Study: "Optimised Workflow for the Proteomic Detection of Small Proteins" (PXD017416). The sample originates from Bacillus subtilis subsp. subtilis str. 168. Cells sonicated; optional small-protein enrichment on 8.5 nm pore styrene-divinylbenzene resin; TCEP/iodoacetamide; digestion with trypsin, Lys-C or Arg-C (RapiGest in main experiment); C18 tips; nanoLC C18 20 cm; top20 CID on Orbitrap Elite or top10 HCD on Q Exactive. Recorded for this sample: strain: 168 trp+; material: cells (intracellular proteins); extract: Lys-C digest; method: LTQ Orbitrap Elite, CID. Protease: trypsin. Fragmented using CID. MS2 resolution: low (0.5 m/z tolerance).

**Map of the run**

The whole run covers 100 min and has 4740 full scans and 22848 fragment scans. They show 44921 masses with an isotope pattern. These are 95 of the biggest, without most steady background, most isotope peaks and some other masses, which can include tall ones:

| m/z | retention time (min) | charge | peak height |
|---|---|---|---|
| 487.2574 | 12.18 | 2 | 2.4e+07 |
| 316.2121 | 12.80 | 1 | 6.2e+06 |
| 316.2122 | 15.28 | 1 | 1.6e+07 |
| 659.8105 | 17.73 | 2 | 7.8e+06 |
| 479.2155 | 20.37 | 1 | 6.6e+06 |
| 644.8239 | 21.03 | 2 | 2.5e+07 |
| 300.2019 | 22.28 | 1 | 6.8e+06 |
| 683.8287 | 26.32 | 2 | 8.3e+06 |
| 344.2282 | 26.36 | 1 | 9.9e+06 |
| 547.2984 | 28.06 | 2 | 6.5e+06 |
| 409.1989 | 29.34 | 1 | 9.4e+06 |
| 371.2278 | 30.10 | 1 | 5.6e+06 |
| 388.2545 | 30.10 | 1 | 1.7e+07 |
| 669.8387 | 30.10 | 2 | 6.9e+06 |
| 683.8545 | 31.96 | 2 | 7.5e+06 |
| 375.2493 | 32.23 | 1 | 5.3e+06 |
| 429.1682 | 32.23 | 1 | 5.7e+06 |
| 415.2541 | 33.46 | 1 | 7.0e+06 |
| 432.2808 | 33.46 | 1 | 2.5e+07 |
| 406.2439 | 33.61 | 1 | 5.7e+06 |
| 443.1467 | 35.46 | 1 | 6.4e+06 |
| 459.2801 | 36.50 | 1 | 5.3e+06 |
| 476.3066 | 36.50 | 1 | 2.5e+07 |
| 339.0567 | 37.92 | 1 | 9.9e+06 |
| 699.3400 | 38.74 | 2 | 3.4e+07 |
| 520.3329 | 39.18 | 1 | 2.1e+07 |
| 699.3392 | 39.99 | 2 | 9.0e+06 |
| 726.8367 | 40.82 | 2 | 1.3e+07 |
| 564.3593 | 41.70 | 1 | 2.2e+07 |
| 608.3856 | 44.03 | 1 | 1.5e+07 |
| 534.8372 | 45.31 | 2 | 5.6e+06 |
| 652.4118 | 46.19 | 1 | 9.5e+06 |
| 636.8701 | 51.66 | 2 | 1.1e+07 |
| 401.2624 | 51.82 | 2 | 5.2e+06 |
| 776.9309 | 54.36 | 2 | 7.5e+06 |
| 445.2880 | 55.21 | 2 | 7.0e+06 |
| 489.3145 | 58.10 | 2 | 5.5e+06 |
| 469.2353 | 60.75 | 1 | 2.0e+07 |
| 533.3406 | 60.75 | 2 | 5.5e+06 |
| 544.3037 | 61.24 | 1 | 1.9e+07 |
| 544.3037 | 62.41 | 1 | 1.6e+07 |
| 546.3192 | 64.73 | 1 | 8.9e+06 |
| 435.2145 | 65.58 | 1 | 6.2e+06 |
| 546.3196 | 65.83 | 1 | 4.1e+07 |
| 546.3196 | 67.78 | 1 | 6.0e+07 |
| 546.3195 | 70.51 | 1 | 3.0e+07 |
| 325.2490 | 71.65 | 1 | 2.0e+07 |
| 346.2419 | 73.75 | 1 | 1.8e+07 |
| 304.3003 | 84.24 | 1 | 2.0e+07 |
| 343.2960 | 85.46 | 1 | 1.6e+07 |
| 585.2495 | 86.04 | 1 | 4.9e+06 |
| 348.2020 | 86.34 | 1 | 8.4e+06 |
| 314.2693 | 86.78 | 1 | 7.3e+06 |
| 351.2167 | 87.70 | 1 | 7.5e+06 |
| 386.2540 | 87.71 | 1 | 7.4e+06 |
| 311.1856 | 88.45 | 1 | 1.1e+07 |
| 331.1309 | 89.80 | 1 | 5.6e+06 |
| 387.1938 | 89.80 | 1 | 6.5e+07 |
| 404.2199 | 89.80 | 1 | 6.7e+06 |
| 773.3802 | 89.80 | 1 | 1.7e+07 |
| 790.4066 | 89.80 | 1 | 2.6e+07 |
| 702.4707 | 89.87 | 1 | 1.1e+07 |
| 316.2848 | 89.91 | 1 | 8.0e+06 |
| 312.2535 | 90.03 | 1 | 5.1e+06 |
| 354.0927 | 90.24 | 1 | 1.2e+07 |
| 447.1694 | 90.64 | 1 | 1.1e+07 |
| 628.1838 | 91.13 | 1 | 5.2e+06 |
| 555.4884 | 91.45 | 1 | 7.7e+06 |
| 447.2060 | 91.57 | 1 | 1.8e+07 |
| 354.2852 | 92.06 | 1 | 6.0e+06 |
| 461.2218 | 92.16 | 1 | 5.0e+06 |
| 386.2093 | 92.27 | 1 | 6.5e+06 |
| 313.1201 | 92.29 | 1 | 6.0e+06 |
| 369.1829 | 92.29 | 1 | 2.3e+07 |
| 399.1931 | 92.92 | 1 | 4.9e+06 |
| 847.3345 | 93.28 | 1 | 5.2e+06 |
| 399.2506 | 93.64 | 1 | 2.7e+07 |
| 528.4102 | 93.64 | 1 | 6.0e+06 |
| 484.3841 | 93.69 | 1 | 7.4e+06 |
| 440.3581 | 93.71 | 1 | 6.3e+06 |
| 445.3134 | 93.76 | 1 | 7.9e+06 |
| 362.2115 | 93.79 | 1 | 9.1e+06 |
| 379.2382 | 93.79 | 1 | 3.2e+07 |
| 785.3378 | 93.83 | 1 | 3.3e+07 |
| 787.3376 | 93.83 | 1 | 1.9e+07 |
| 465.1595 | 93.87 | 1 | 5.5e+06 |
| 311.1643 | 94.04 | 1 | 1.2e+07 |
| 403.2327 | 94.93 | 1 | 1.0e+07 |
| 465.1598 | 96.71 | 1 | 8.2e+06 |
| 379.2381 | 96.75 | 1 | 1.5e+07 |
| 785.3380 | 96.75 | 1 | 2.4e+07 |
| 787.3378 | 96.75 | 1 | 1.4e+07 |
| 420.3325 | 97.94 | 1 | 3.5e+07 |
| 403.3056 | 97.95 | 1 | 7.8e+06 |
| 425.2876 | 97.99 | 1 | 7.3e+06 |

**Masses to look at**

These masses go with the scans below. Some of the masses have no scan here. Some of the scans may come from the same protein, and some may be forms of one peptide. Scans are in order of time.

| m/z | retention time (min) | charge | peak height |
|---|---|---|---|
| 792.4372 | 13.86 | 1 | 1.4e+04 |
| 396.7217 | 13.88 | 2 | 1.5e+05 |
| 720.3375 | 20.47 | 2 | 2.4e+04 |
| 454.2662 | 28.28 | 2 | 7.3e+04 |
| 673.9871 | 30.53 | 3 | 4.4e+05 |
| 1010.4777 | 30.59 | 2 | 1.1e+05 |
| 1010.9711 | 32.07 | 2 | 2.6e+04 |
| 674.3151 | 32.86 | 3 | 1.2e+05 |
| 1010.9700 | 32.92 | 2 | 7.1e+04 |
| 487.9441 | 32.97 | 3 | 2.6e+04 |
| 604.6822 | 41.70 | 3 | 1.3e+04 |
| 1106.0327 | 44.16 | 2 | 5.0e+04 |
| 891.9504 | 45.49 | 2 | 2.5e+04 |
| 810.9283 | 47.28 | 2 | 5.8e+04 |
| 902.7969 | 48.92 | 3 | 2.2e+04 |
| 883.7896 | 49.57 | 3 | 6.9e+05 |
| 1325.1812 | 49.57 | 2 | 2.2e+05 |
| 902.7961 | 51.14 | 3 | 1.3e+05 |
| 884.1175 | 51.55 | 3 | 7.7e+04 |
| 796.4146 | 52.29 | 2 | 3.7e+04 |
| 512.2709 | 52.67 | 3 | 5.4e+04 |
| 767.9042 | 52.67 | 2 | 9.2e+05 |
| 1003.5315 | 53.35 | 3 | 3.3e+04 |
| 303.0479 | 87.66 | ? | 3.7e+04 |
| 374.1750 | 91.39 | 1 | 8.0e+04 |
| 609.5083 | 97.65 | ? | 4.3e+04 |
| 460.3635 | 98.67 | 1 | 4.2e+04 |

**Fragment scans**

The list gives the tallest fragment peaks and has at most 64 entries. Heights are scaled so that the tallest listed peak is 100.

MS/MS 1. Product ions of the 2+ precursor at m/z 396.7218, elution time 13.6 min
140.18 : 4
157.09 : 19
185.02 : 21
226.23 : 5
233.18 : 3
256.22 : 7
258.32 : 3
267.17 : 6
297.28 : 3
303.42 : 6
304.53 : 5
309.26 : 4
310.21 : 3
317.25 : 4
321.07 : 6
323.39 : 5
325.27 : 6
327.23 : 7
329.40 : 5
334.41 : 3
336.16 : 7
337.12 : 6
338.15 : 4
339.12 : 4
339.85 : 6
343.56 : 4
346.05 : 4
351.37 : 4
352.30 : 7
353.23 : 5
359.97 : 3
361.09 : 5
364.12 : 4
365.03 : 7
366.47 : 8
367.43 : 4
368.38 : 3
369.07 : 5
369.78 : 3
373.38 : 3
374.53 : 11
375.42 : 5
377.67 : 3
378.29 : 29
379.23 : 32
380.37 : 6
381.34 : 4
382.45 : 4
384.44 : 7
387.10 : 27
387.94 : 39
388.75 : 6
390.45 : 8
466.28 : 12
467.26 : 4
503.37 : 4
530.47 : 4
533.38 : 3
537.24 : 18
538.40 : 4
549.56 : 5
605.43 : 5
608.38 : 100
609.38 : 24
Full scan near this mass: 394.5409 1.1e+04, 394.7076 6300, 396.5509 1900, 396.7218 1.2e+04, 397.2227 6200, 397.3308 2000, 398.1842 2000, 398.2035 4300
Match: AIAAYQR
Confidence: strong, 95%
Not ruled out: none in contention
Source protein: Ribosome-recycling factor (frr, P81101)
Peak identities: 466.28 (y3), 537.24 (y4), 608.38 (y5), 185.02 (b2), 256.22 (b3), 327.23 (b4), 309.26 (b4-H2O), 157.09 (a2 or y1-H2O), 387.94 (parent-H2O²⁺), 467.26 (y3 13C), 538.40 (y4 13C), 609.38 (y5 13C)

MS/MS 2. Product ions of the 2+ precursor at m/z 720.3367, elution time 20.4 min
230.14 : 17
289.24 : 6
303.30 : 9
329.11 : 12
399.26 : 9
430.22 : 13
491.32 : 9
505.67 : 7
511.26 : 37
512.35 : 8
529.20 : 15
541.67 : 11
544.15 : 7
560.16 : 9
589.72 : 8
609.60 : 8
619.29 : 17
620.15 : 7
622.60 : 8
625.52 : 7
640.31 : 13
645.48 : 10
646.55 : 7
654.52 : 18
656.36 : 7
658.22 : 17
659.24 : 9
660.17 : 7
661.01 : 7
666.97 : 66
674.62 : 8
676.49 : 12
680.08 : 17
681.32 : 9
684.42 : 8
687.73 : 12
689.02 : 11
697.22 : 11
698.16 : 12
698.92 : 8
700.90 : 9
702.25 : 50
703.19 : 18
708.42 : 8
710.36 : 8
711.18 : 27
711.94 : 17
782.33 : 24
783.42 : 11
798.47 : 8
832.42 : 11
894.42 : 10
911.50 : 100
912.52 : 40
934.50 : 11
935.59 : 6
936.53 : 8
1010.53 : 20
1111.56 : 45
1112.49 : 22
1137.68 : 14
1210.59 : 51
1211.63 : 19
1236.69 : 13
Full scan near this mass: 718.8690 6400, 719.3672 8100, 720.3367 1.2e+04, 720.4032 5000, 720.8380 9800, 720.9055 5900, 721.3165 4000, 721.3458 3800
Match: TQVTVEYDENNK
Confidence: very strong, 99%
Not ruled out: none in contention
Source protein: S-adenosylmethionine synthase (metK, P54419)
Peak identities: 619.29 (y5), 782.33 (y6), 911.50 (y7), 1010.53 (y8), 505.67 (y8²⁺), 1111.56 (y9), 1210.59 (y10), 230.14 (b2), 329.11 (b3), 430.22 (b4), 529.20 (b5), 658.22 (b6), 936.53 (b8), 661.01 (y11-H2O²⁺), 511.26 (b5-H2O), 640.31 (b6-H2O), 711.18 (parent-H2O²⁺), 620.15 (y5 13C), 659.24 (b6 13C), 783.42 (y6 13C), 912.52 (y7 13C), 1112.49 (y9 13C), 1211.63 (y10 13C)

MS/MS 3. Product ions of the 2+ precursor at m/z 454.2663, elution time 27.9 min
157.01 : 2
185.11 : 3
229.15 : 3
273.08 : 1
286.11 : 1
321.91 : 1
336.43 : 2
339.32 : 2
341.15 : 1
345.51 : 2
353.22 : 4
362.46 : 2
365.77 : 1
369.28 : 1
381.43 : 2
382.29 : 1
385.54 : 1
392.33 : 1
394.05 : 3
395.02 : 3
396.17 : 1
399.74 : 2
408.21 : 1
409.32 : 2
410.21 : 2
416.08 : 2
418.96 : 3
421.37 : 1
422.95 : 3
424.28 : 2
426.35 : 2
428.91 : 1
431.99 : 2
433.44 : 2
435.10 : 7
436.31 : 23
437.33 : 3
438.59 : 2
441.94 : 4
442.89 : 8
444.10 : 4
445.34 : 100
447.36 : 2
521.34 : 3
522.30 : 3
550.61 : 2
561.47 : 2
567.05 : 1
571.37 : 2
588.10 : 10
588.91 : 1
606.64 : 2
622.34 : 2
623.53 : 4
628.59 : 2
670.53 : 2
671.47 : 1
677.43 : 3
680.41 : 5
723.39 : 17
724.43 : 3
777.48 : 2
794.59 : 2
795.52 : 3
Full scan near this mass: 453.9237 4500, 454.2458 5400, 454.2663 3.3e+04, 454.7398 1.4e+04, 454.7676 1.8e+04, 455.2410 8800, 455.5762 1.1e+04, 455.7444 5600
Match: LATTGGFLK
Confidence: strong, 95%
Not ruled out: none in contention
Source protein: Cyclic di-AMP receptor A (darA, P37538)
Peak identities: 521.34 (y5), 622.34 (y6), 723.39 (y7), 185.11 (b2), 426.35 (b5-H2O), 445.34 (parent-H2O²⁺), 724.43 (y7 13C)

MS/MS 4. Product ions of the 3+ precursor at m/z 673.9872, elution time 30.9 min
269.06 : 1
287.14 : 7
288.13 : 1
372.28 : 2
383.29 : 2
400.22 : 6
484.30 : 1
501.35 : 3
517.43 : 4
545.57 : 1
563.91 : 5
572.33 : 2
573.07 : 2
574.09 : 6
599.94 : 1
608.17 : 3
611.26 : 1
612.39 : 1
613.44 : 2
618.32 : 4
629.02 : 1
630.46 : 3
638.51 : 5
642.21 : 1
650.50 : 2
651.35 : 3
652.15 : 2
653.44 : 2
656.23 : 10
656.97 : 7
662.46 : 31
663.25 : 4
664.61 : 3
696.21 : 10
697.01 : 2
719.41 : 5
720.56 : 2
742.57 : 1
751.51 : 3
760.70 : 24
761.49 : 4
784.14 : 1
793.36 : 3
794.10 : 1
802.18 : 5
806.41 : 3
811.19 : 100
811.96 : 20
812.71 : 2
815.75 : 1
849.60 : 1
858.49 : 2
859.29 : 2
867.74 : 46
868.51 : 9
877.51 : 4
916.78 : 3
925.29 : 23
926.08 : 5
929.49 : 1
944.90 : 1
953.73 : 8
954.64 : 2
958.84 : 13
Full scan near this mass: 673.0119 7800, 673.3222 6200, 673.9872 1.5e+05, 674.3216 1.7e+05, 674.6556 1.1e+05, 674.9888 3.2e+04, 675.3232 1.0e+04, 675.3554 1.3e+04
Match: NGDITEDELRASTEDVQK
Confidence: very strong, 99%
Not ruled out: none in contention
Source protein: Ribosome-recycling factor (frr, P81101)
Peak identities: 618.32 (y5), 719.41 (y6), 806.41 (y7), 877.51 (y8), 517.43 (y9²⁺), 574.09 (y10²⁺), 638.51 (y11²⁺), 696.21 (y12²⁺), 760.70 (y13²⁺), 811.19 (y14²⁺), 867.74 (y15²⁺), 925.29 (y16²⁺), 953.73 (y17²⁺), 287.14 (b3), 400.22 (b4), 501.35 (b5), 572.33 (b10²⁺), 651.35 (b12²⁺), 720.56 (y6 13C)

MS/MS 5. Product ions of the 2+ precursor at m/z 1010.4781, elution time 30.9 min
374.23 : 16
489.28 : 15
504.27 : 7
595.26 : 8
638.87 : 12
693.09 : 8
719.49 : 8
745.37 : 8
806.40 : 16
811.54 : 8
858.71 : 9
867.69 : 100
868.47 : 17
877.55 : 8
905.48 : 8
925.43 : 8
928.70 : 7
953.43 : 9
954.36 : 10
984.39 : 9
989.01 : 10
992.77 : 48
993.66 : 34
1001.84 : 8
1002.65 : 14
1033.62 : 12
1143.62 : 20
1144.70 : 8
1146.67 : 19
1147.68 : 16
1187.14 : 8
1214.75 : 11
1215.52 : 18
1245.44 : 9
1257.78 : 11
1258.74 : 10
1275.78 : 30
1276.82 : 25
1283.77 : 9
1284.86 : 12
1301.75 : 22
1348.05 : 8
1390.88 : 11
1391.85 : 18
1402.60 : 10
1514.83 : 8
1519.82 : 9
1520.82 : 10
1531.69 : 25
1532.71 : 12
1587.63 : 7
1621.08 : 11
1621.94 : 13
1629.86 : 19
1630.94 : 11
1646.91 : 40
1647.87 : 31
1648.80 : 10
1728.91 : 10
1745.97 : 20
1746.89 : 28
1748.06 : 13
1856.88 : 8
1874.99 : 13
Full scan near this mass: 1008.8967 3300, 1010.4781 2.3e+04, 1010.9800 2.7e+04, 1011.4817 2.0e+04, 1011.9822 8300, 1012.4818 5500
The same neutral mass as scan 4, at another charge and at about the same time. The peaks in common include that scan's y6, y7, y8, y15²⁺, y16²⁺ and y17²⁺.
Match: NGDITEDELRASTEDVQK
Confidence: very strong, 99%
Not ruled out: none in contention
Source protein: Ribosome-recycling factor (frr, P81101)
Peak identities: 374.23 (y3), 489.28 (y4), 719.49 (y6), 806.40 (y7), 877.55 (y8), 1033.62 (y9), 1146.67 (y10), 1275.78 (y11), 1390.88 (y12), 1519.82 (y13), 1621.08 (y14), 867.69 (y15²⁺), 925.43 (y16²⁺), 953.43 (y17²⁺), 745.37 (b7), 1143.62 (b10), 1214.75 (b11), 1301.75 (b12), 1402.60 (b13), 1531.69 (b14), 1646.91 (b15), 1745.97 (b16), 1257.78 (y11-H2O), 858.71 (y15-H2O²⁺), 1283.77 (b12-H2O), 693.09 (b13-H2O²⁺), 1514.83 (b14-NH3), 1629.86 (b15-NH3), 1728.91 (b16-NH3), 1856.88 (b17-NH3), 928.70 (b17-H2O²⁺), 1144.70 (b10 13C), 1147.68 (y10 13C), 1258.74 (y11-H2O 13C), 1276.82 (y11 13C), 1520.82 (y13 13C), 1532.71 (b14 13C), 1621.94 (y14 13C), 1630.94 (b15-NH3 13C), 1647.87 (b15 13C)

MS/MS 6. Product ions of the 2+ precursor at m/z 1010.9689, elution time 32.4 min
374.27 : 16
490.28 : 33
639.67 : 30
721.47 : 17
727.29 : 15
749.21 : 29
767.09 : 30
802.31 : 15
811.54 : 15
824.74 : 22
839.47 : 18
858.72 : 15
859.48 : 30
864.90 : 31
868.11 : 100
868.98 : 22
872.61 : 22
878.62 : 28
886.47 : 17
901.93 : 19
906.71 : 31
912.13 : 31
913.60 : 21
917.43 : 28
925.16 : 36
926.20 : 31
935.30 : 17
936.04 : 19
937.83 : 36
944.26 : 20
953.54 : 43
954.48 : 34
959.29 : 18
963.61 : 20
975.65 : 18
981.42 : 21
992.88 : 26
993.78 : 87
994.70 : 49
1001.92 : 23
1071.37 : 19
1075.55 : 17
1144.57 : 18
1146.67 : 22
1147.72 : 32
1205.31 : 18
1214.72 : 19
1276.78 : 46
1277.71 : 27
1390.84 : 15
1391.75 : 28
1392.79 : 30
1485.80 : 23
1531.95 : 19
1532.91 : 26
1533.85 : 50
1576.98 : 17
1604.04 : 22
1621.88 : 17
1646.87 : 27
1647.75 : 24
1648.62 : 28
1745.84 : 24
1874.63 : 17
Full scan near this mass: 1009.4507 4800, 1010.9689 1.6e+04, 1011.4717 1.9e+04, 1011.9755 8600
Against scan 5, the neutral mass is about 0.98 Da heavier. Shared peaks include that scan's b11, b15, b16 and y15²⁺.
Match: NGDITEDELRASTEDVQ(+0.98)K
Confidence: moderate, 80%
Not ruled out: none in contention
Source protein: Ribosome-recycling factor (frr, P81101), if the peptide is right
Peak identities: 490.28 (y4), 878.62 (y8), 1147.72 (y10), 1276.78 (y11), 1391.75 (y12), 1621.88 (y14), 811.54 (y14²⁺), 868.11 (y15²⁺), 1214.72 (b11), 1646.87 (b15), 1745.84 (b16), 1001.92 (parent-H2O²⁺), 1277.71 (y11 13C), 1392.79 (y12 13C), 1647.75 (b15 13C)

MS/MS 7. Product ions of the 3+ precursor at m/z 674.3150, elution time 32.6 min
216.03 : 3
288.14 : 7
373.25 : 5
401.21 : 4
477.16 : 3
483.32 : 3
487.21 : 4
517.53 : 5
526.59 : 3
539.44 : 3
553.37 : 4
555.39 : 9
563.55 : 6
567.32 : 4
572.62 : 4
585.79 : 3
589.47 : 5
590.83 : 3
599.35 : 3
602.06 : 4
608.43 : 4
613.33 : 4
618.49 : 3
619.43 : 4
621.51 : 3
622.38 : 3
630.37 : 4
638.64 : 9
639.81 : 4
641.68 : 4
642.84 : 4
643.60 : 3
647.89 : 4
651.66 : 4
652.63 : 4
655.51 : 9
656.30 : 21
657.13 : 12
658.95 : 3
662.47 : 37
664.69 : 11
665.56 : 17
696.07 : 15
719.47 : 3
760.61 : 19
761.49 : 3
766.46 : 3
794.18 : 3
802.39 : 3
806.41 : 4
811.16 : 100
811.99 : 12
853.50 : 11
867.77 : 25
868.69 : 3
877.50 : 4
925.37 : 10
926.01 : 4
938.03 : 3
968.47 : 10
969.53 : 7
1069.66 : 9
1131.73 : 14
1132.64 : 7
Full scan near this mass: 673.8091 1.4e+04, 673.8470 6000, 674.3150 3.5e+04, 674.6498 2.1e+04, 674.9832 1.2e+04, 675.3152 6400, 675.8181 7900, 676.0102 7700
Compared with scan 5, the neutral mass is about 0.98 Da heavier. The peaks in common include that scan's y6, y7, y8, y15²⁺ and y16²⁺.
Match: N(+0.98)GDITEDELRASTEDVQK
Confidence: strong, 85%
Not ruled out: none in contention
Source protein: Ribosome-recycling factor (frr, P81101)
Peak identities: 618.49 (y5), 719.47 (y6), 806.41 (y7), 877.50 (y8), 638.64 (y11²⁺), 696.07 (y12²⁺), 760.61 (y13²⁺), 811.16 (y14²⁺), 867.77 (y15²⁺), 925.37 (y16²⁺), 288.14 (b3), 401.21 (b4), 608.43 (b11²⁺), 938.03 (b17²⁺), 613.33 (b6-H2O)

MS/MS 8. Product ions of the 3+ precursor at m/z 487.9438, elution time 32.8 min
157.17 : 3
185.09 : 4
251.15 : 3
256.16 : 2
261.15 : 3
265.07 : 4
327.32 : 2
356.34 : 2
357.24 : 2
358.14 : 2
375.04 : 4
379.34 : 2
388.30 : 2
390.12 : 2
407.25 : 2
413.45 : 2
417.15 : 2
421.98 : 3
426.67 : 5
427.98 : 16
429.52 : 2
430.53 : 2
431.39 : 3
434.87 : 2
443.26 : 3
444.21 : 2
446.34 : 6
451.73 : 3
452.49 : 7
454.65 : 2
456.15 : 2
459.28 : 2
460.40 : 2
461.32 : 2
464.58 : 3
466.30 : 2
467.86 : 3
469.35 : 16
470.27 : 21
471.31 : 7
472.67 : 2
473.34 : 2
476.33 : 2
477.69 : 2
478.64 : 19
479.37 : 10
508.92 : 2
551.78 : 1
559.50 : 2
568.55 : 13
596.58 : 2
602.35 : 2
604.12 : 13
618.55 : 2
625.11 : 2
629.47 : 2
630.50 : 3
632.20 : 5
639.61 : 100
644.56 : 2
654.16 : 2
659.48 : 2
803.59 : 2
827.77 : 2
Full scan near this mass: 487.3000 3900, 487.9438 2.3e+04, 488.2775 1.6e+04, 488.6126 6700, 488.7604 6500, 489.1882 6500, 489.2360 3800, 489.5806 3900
Match: AIAAYQRELATVR
Confidence: very strong, 99%
Not ruled out: none in contention
Source protein: Ribosome-recycling factor (frr, P81101)
Peak identities: 446.34 (y4), 568.55 (y9²⁺), 604.12 (y10²⁺), 639.61 (y11²⁺), 185.09 (b2), 452.49 (b8²⁺), 508.92 (b9²⁺), 357.24 (y3-H2O)

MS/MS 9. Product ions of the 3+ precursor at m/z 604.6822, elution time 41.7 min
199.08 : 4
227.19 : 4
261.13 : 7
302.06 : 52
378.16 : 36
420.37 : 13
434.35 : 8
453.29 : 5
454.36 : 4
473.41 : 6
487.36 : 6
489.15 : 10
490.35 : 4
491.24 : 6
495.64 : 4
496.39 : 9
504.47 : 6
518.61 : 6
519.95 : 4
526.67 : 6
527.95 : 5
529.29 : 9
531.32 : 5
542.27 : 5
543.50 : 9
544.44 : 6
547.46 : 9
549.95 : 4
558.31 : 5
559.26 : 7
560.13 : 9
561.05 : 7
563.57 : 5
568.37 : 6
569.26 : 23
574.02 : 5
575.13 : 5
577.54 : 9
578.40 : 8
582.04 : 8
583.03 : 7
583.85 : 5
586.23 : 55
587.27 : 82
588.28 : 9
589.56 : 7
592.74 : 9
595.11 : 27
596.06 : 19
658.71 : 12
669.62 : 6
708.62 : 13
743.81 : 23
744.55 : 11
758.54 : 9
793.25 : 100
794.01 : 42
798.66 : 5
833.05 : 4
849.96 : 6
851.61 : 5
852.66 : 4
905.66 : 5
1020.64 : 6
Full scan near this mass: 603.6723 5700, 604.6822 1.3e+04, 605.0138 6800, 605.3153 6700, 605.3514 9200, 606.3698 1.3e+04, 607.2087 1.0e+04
Match: LIVAVVQ(+0.98)DQDSNRLLK
Confidence: moderate, 75%
Not ruled out: LIVAVVQDQDSN(+0.98)RLLK [very weak, 10%]; LIVAVVQDQ(+0.98)DSNRLLK [very weak, 5%]
The fragments leave the site open.
Source protein: Cyclic di-AMP receptor A (darA, P37538)
Peak identities, taking the likeliest candidate: 529.29 (y4), 487.36 (y8²⁺), 658.71 (y11²⁺), 708.62 (y12²⁺), 743.81 (y13²⁺), 793.25 (y14²⁺), 849.96 (y15²⁺), 227.19 (b2), 595.11 (b6), 420.37 (b8²⁺), 496.39 (b5 or y13³⁺)

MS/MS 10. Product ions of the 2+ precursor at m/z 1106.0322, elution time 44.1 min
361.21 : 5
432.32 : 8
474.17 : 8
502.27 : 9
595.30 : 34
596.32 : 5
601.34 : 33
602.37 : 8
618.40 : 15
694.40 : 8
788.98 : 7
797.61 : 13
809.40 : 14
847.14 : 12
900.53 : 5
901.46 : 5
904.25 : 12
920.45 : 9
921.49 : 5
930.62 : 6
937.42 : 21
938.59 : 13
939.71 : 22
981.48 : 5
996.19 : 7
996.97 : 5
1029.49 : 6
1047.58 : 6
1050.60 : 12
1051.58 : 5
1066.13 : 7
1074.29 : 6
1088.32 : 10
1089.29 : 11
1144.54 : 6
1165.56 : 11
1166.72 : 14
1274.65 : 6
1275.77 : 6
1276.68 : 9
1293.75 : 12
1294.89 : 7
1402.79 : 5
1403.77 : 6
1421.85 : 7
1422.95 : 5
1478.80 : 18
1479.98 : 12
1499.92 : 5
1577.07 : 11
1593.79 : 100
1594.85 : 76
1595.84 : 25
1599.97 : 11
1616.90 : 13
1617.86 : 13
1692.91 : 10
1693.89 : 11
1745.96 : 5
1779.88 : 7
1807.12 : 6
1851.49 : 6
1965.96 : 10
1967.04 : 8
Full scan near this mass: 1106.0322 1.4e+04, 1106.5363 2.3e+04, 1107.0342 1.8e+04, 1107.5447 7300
Match: GYLANVN(+0.98)GQQDIQDVYADVK
Confidence: strong, 95%
Not ruled out: none in contention
Source protein: Adenylate kinase (adk, P16304)
Peak identities: 361.21 (y3), 432.32 (y4), 595.30 (y5), 694.40 (y6), 809.40 (y7), 937.42 (y8), 1050.60 (y9), 1165.56 (y10), 1293.75 (y11), 1421.85 (y12), 1478.80 (y13), 1593.79 (y14), 797.61 (y14²⁺), 1692.91 (y15), 847.14 (y15²⁺), 1807.12 (y16), 904.25 (y16²⁺), 939.71 (y17²⁺), 996.19 (y18²⁺), 618.40 (b6), 1274.65 (b12), 1402.79 (b13), 1616.90 (b15), 1779.88 (b16), 1965.96 (b18), 920.45 (y8-NH3), 1276.68 (y11-NH3), 1403.77 (y12-H2O), 930.62 (y17-H2O²⁺), 502.27 (b5-NH3), 601.34 (b6-NH3), 900.53 (b9-H2O), 901.46 (b9-NH3), 1029.49 (b10-NH3), 1144.54 (b11-NH3), 1499.92 (b14-H2O), 1599.97 (b15-NH3), 596.32 (y5 13C), 602.37 (b6-NH3 13C), 921.49 (y8-NH3 13C), 938.59 (y8 13C), 1051.58 (y9 13C), 1294.89 (y11 13C), 1422.95 (y12 13C), 1479.98 (y13 13C), 1594.85 (y14 13C), 1617.86 (b15 13C), 1693.89 (y15 13C), 1967.04 (b18 13C)

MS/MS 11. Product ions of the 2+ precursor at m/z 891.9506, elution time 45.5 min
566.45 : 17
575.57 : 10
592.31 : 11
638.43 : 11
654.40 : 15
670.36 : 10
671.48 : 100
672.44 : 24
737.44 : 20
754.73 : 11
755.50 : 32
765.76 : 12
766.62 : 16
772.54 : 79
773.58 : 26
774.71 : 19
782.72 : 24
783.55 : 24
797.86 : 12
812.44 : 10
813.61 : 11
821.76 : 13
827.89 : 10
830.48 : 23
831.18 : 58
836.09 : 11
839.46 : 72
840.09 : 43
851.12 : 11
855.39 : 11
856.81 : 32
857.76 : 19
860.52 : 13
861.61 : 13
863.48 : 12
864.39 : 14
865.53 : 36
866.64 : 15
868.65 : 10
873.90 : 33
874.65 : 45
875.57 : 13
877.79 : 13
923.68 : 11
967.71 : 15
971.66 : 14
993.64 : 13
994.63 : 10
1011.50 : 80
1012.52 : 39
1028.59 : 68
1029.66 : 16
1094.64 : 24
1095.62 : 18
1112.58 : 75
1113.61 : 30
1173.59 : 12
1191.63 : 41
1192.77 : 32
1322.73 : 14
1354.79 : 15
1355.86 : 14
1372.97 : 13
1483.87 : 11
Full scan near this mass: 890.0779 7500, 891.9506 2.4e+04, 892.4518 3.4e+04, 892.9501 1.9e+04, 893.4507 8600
Match: VTVEYYGAQTPLNQLS
Confidence: very strong, 99%
Not ruled out: none in contention
Source protein: Ribosome-recycling factor (frr, P81101)
Peak identities: 671.48 (y6), 772.54 (y7), 971.66 (y9), 1028.59 (y10), 1191.63 (y11), 1354.79 (y12), 1483.87 (y13), 592.31 (b5), 755.50 (b6), 812.44 (b7), 1011.50 (b9), 1112.58 (b10), 1322.73 (b12), 654.40 (y6-NH3), 737.44 (b6-H2O), 1094.64 (b10-H2O), 672.44 (y6 13C), 773.58 (y7 13C), 1012.52 (b9 13C), 1029.66 (y10 13C), 1095.62 (b10-H2O 13C), 1113.61 (b10 13C), 1192.77 (y11 13C), 1355.86 (y12 13C)

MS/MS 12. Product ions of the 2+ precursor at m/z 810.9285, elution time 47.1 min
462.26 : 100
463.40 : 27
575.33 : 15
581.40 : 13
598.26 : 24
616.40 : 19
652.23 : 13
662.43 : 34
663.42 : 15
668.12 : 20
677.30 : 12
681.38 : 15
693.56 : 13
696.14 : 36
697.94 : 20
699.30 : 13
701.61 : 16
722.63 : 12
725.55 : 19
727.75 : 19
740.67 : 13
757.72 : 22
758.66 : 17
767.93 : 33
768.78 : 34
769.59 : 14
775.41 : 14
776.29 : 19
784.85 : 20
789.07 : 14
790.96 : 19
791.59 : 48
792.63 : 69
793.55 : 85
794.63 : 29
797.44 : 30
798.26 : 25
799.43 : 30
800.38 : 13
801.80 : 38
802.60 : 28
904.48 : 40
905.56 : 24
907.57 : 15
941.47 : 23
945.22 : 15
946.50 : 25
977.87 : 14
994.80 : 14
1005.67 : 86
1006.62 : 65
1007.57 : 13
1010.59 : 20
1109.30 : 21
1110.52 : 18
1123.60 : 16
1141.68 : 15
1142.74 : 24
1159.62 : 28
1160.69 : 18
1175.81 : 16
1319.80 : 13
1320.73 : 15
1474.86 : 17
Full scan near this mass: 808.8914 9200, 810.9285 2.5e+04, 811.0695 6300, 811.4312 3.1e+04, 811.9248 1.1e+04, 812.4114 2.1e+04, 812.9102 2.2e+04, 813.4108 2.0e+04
Match: TEASGGITLESLPAFK
Confidence: very strong, 99%
Not ruled out: none in contention
Source protein: Probable nicotinate-nucleotide pyrophosphorylase [carboxylating] (nadC, P39666)
Peak identities: 462.26 (y4), 575.33 (y5), 662.43 (y6), 791.59 (y7), 904.48 (y8), 1005.67 (y9), 1175.81 (y11), 1319.80 (y13), 696.14 (y14²⁺), 616.40 (b7), 1159.62 (b12), 1474.86 (b15), 598.26 (b7-H2O), 699.30 (b8-H2O), 941.47 (b10-H2O), 1141.68 (b12-H2O), 801.80 (parent-H2O²⁺), 463.40 (y4 13C), 663.42 (y6 13C), 905.56 (y8 13C), 1006.62 (y9 13C), 1160.69 (b12 13C)

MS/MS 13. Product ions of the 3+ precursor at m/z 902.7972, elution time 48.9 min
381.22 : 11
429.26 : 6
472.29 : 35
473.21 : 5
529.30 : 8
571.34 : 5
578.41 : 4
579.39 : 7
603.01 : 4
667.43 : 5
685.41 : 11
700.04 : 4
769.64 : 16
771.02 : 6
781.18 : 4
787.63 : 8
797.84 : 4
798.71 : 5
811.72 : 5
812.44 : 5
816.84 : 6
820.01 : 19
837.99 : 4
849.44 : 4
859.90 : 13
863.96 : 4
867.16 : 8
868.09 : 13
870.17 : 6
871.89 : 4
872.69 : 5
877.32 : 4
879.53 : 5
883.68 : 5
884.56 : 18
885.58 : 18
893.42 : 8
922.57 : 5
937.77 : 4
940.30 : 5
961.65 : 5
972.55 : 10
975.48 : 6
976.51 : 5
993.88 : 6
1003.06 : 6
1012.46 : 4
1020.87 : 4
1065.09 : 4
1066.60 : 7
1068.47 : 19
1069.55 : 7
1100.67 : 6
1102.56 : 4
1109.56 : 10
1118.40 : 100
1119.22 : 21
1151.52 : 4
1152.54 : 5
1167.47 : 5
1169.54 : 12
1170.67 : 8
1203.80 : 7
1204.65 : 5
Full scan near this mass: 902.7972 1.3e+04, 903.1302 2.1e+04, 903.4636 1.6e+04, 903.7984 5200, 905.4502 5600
Match: not identified

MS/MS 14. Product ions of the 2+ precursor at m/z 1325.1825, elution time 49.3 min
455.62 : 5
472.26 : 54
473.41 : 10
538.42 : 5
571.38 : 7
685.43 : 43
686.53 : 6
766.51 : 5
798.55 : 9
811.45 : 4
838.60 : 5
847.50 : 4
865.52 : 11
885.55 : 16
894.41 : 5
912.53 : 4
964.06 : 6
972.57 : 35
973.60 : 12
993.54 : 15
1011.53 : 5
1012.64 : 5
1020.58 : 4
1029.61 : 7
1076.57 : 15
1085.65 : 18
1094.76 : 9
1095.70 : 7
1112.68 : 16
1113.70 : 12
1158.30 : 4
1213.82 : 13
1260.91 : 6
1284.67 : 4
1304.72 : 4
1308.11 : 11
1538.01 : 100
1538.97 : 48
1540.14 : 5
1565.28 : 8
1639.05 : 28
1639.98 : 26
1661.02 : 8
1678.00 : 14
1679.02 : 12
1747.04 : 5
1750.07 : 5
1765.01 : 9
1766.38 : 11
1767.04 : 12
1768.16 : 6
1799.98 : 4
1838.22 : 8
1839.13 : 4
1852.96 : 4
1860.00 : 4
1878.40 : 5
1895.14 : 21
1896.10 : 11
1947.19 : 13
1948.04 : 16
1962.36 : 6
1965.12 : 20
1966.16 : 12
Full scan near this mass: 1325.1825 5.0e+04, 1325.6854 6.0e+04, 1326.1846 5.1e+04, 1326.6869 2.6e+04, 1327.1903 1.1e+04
Against scan 11, this peptide measures about 866.46 Da heavier. Recurring here: scan 11's b9 and b10. Moved by the same mass: that scan's y6 to 1538.01 (y14 here), y7 to 1639.05 (y15 here), y9 to 1838.22 (y17 here), y10 to 1895.14 (y18 here).
Match: VTVEYYGAQTPLNQLSSINVPEAR
Confidence: very strong, 99%
Not ruled out: none in contention
Source protein: Ribosome-recycling factor (frr, P81101)
Peak identities: 472.26 (y4), 571.38 (y5), 685.43 (y6), 798.55 (y7), 885.55 (y8), 972.57 (y9), 1085.65 (y10), 1213.82 (y11), 1538.01 (y14), 1639.05 (y15), 1767.04 (y16), 1838.22 (y17), 1895.14 (y18), 1029.61 (y19²⁺), 1011.53 (b9), 1112.68 (b10), 1678.00 (b15), 1765.01 (b16), 1965.12 (b18), 1750.07 (y16-NH3), 865.52 (b8-H2O), 993.54 (b9-H2O), 1094.76 (b10-H2O), 1304.72 (b12-H2O), 1661.02 (b15-NH3), 1747.04 (b16-H2O), 1947.19 (b18-H2O), 473.41 (y4 13C), 686.53 (y6 13C), 973.60 (y9 13C), 1113.70 (b10 13C), 1538.97 (y14 13C), 1639.98 (y15 13C), 1679.02 (b15 13C), 1768.16 (y16 13C), 1839.13 (y17 13C), 1896.10 (y18 13C), 1966.16 (b18 13C)

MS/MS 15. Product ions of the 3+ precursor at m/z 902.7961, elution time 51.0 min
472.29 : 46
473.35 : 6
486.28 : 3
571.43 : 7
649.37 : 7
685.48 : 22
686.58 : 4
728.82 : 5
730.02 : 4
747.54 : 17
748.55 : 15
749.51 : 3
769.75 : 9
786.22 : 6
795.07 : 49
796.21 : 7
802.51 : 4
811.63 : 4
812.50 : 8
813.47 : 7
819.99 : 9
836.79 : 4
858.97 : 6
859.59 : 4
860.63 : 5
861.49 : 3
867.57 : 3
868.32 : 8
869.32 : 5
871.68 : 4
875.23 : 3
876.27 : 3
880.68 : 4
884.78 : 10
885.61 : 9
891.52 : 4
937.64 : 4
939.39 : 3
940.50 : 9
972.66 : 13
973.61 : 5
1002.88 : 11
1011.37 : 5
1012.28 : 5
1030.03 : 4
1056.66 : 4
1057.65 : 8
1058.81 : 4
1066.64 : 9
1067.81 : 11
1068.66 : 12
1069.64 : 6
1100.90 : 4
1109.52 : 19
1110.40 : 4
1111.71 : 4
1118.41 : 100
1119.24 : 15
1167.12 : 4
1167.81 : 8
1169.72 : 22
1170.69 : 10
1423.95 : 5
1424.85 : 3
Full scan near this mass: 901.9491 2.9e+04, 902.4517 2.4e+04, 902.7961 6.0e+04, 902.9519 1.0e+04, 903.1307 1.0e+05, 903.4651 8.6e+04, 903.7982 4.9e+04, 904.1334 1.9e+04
Compared with scan 14, the neutral mass is about 57.02 Da heavier. Recurring here: that scan's y4, y5, y6, y8 and y9. Shifted by that mass: that scan's b10 to 1169.72.
Match: VTVE(+57.02)YYGAQTPLNQLSSINVPEAR
Confidence: moderate, 70%
Not ruled out: none in contention
Source protein: Ribosome-recycling factor (frr, P81101), if the peptide is right
Peak identities: 472.29 (y4), 571.43 (y5), 685.48 (y6), 885.61 (y8), 972.66 (y9), 769.75 (y14²⁺), 819.99 (y15²⁺), 486.28 (b4), 649.37 (b5), 812.50 (b6), 940.50 (b8), 1169.72 (b10), 747.54 (b13²⁺), 868.32 (b15²⁺), 1118.41 (b20²⁺), 867.57 (y8-H2O), 802.51 (b14-H2O²⁺), 1002.88 (b18-H2O²⁺), 473.35 (y4 13C), 686.58 (y6 13C), 973.61 (y9 13C), 1170.69 (b10 13C)

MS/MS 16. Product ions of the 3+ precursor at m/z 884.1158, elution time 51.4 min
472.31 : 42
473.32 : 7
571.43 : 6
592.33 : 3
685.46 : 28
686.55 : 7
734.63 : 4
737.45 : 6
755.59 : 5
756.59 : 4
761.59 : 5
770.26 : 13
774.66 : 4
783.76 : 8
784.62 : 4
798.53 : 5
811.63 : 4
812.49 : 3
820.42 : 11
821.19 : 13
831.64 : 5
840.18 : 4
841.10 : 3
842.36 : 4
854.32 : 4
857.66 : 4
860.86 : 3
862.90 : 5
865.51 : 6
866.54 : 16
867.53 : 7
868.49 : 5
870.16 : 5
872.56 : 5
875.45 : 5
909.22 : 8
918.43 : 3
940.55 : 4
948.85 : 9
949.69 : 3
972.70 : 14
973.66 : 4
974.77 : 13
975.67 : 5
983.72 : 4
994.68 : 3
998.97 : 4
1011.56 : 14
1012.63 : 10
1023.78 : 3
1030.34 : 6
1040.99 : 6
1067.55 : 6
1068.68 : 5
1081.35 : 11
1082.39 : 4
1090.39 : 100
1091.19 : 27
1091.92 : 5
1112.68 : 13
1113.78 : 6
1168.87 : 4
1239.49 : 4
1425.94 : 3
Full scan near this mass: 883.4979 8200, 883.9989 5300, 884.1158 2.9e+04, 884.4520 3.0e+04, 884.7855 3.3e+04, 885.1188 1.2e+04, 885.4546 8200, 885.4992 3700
Against scan 14, the neutral mass is about 0.98 Da heavier. Recurring here: scan 14's b9, b10, y4, y5, y6, y7 and y9.
Match: VTVEYYGAQTPLN(+0.98)QLSSINVPEAR
Confidence: weak, 50%
Not ruled out: VTVEYYGAQTPLNQ(+0.98)LSSINVPEAR [very weak, 35%]
The fragments leave the site open.
Source protein: Ribosome-recycling factor (frr, P81101)
Peak identities, taking the likeliest candidate: 472.31 (y4), 571.43 (y5), 685.46 (y6), 798.53 (y7), 972.70 (y9), 770.26 (y14²⁺), 820.42 (y15²⁺), 948.85 (y18²⁺), 1030.34 (y19²⁺), 592.33 (b5), 755.59 (b6), 1011.56 (b9), 1112.68 (b10), 1090.39 (b20²⁺), 737.45 (b6-H2O), 865.51 (b8-H2O), 974.77 (b18-H2O²⁺), 1081.35 (b20-H2O²⁺), 473.32 (y4 13C), 686.55 (y6 13C), 973.66 (y9 13C), 1012.63 (b9 13C), 1113.78 (b10 13C)

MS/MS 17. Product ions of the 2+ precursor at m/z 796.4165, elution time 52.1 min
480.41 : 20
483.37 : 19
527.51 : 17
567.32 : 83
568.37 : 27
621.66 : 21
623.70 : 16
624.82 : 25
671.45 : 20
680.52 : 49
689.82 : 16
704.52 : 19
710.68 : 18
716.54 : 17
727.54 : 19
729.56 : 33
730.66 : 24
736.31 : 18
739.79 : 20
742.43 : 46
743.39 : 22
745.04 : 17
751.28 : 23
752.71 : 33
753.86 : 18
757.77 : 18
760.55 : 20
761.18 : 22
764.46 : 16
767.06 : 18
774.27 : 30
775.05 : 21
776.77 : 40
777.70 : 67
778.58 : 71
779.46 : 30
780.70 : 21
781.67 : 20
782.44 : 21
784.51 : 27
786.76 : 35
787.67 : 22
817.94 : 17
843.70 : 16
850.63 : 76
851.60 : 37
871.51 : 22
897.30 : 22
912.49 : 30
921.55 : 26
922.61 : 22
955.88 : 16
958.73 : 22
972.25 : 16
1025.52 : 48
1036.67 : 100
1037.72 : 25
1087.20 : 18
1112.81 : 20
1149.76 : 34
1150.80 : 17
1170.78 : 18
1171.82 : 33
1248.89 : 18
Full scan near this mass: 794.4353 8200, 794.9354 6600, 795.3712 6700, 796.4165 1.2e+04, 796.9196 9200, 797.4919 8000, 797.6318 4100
Match: ALEEIDAGLLSFE(+57.02)K
Confidence: moderate, 70%
Not ruled out: none in contention
Source protein: DNA-directed RNA polymerase subunit omega (rpoZ, O35011), if the peptide is right
Peak identities: 480.41 (y3), 567.32 (y4), 680.52 (y5), 850.63 (y7), 921.55 (y8), 1036.67 (y9), 1149.76 (y10), 704.52 (y12²⁺), 761.18 (y13²⁺), 671.45 (b6), 742.43 (b7), 912.49 (b9), 1025.52 (b10), 1112.81 (b11), 568.37 (y4 13C), 743.39 (b7 13C), 851.60 (y7 13C), 1037.72 (y9 13C), 1150.80 (y10 13C)

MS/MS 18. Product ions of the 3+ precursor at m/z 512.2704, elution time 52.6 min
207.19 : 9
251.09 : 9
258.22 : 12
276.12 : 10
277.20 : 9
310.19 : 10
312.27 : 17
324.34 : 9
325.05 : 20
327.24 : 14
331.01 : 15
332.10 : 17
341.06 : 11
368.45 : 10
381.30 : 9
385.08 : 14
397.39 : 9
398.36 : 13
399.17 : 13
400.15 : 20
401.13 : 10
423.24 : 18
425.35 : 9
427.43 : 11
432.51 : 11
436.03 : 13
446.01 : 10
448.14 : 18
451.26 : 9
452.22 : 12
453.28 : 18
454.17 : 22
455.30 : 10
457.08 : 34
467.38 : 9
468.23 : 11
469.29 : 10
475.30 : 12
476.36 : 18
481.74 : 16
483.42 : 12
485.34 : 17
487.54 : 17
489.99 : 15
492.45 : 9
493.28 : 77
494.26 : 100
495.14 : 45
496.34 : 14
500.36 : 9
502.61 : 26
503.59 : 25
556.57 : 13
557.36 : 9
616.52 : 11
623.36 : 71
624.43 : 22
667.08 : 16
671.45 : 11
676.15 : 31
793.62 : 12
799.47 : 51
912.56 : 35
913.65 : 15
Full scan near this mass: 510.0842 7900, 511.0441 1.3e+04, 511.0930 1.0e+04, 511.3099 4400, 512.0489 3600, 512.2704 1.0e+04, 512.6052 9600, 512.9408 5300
Match: ALEEIDAGLLSFEK
Confidence: very strong, 99%
Not ruled out: none in contention
Source protein: DNA-directed RNA polymerase subunit omega (rpoZ, O35011)
Peak identities: 276.12 (y2), 423.24 (y3), 623.36 (y5), 793.62 (y7), 397.39 (y7²⁺), 676.15 (y12²⁺), 671.45 (b6), 799.47 (b8), 400.15 (b8²⁺), 912.56 (b9), 457.08 (b9²⁺), 258.22 (y2-H2O), 493.28 (y4-NH3), 624.43 (y5 13C), 913.65 (b9 13C)

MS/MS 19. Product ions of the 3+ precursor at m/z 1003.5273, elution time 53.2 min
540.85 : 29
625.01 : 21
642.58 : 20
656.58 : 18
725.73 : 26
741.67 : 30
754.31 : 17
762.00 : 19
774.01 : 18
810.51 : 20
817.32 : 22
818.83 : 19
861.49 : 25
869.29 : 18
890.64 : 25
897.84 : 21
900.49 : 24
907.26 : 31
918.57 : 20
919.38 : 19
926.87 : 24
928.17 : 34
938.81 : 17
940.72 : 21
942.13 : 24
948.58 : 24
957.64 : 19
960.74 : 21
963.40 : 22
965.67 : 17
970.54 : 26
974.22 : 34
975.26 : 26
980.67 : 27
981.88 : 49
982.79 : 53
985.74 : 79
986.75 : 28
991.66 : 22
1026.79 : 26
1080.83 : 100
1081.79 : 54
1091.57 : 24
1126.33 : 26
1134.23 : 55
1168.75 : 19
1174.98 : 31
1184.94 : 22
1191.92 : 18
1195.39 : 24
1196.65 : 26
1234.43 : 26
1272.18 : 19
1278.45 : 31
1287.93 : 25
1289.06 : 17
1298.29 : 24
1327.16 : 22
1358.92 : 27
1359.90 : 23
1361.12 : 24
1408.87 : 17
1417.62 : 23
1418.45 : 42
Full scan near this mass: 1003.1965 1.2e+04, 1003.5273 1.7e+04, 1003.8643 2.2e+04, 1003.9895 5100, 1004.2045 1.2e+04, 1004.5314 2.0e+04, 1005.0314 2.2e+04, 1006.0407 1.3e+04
Match: NNILSQASQAM(+15.99)LAQANQQ(+0.98)PQNVLQLLR
Confidence: very weak, 20%
Not ruled out: NNILSQASQAM(+15.99)LAQAN(+0.98)QQPQNVLQLLR [very weak, 15%]; NNILSQASQAM(+15.99)LAQANQ(+0.98)QPQNVLQLLR [very weak, 10%]; NNILSQASQAM(+15.99)LAQ(+0.98)ANQQPQNVLQLLR [very weak, 10%]
The fragments leave the site open.
Source protein: Flagellin (hag, P02968), if the peptide is right
Peak identities, taking the likeliest candidate: 741.67 (y6), 1080.83 (y9), 991.66 (y17²⁺), 1091.57 (y19²⁺), 1234.43 (y22²⁺), 1287.93 (b12), 1358.92 (b13), 1191.92 (y10-H2O), 642.58 (y5 or a6), 1081.79 (y9 13C), 1289.06 (b12 13C), 1359.90 (b13 13C)

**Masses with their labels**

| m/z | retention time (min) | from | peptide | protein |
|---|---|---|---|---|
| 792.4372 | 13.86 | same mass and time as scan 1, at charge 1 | AIAAYQR | frr |
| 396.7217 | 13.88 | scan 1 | AIAAYQR | frr |
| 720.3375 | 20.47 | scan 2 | TQVTVEYDENNK | metK |
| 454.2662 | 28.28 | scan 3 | LATTGGFLK | darA |
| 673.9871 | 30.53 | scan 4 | NGDITEDELRASTEDVQK | frr |
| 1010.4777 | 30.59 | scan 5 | NGDITEDELRASTEDVQK | frr |
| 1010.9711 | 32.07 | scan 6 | NGDITEDELRASTEDVQ(+0.98)K (uncertain) | frr, if the peptide is right |
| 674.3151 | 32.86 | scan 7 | N(+0.98)GDITEDELRASTEDVQK | frr |
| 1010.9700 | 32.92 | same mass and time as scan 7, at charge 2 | N(+0.98)GDITEDELRASTEDVQK | frr |
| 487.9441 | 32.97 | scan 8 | AIAAYQRELATVR | frr |
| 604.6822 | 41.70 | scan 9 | LIVAVVQ(+0.98)DQDSNRLLK (site uncertain) | darA |
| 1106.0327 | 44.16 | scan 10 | GYLANVN(+0.98)GQQDIQDVYADVK | adk |
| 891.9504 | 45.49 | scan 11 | VTVEYYGAQTPLNQLS | frr |
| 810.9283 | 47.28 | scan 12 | TEASGGITLESLPAFK | nadC |
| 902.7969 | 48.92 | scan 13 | unknown | - |
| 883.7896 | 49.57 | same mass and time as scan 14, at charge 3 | VTVEYYGAQTPLNQLSSINVPEAR | frr |
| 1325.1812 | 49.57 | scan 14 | VTVEYYGAQTPLNQLSSINVPEAR | frr |
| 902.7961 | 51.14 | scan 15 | VTVE(+57.02)YYGAQTPLNQLSSINVPEAR (uncertain) | frr, if the peptide is right |
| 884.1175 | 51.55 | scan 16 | VTVEYYGAQTPLN(+0.98)QLSSINVPEAR (site uncertain) | frr |
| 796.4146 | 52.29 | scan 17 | ALEEIDAGLLSFE(+57.02)K (uncertain) | rpoZ, if the peptide is right |
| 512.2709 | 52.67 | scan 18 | ALEEIDAGLLSFEK | rpoZ |
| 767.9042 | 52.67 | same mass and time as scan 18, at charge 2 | ALEEIDAGLLSFEK | rpoZ |
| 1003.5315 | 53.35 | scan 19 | NNILSQASQAM(+15.99)LAQANQQ(+0.98)PQNVLQLLR (only a guess) | hag, if the peptide is right |
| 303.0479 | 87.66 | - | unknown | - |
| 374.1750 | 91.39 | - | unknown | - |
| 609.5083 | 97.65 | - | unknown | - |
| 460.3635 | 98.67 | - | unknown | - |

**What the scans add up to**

- Scans 1, 4, 5, 7, 8, 11, 14 and 16: 5 peptides of Ribosome-recycling factor (frr, P81101). These scans cover residues 16-28, 40-63 and 145-162 of its 185 residues. Scans 6 and 15 may belong here too.
- Scans 3 and 9: 2 peptides of Cyclic di-AMP receptor A (darA, P37538). These scans cover residues 3-18 and 30-38 of its 109 residues.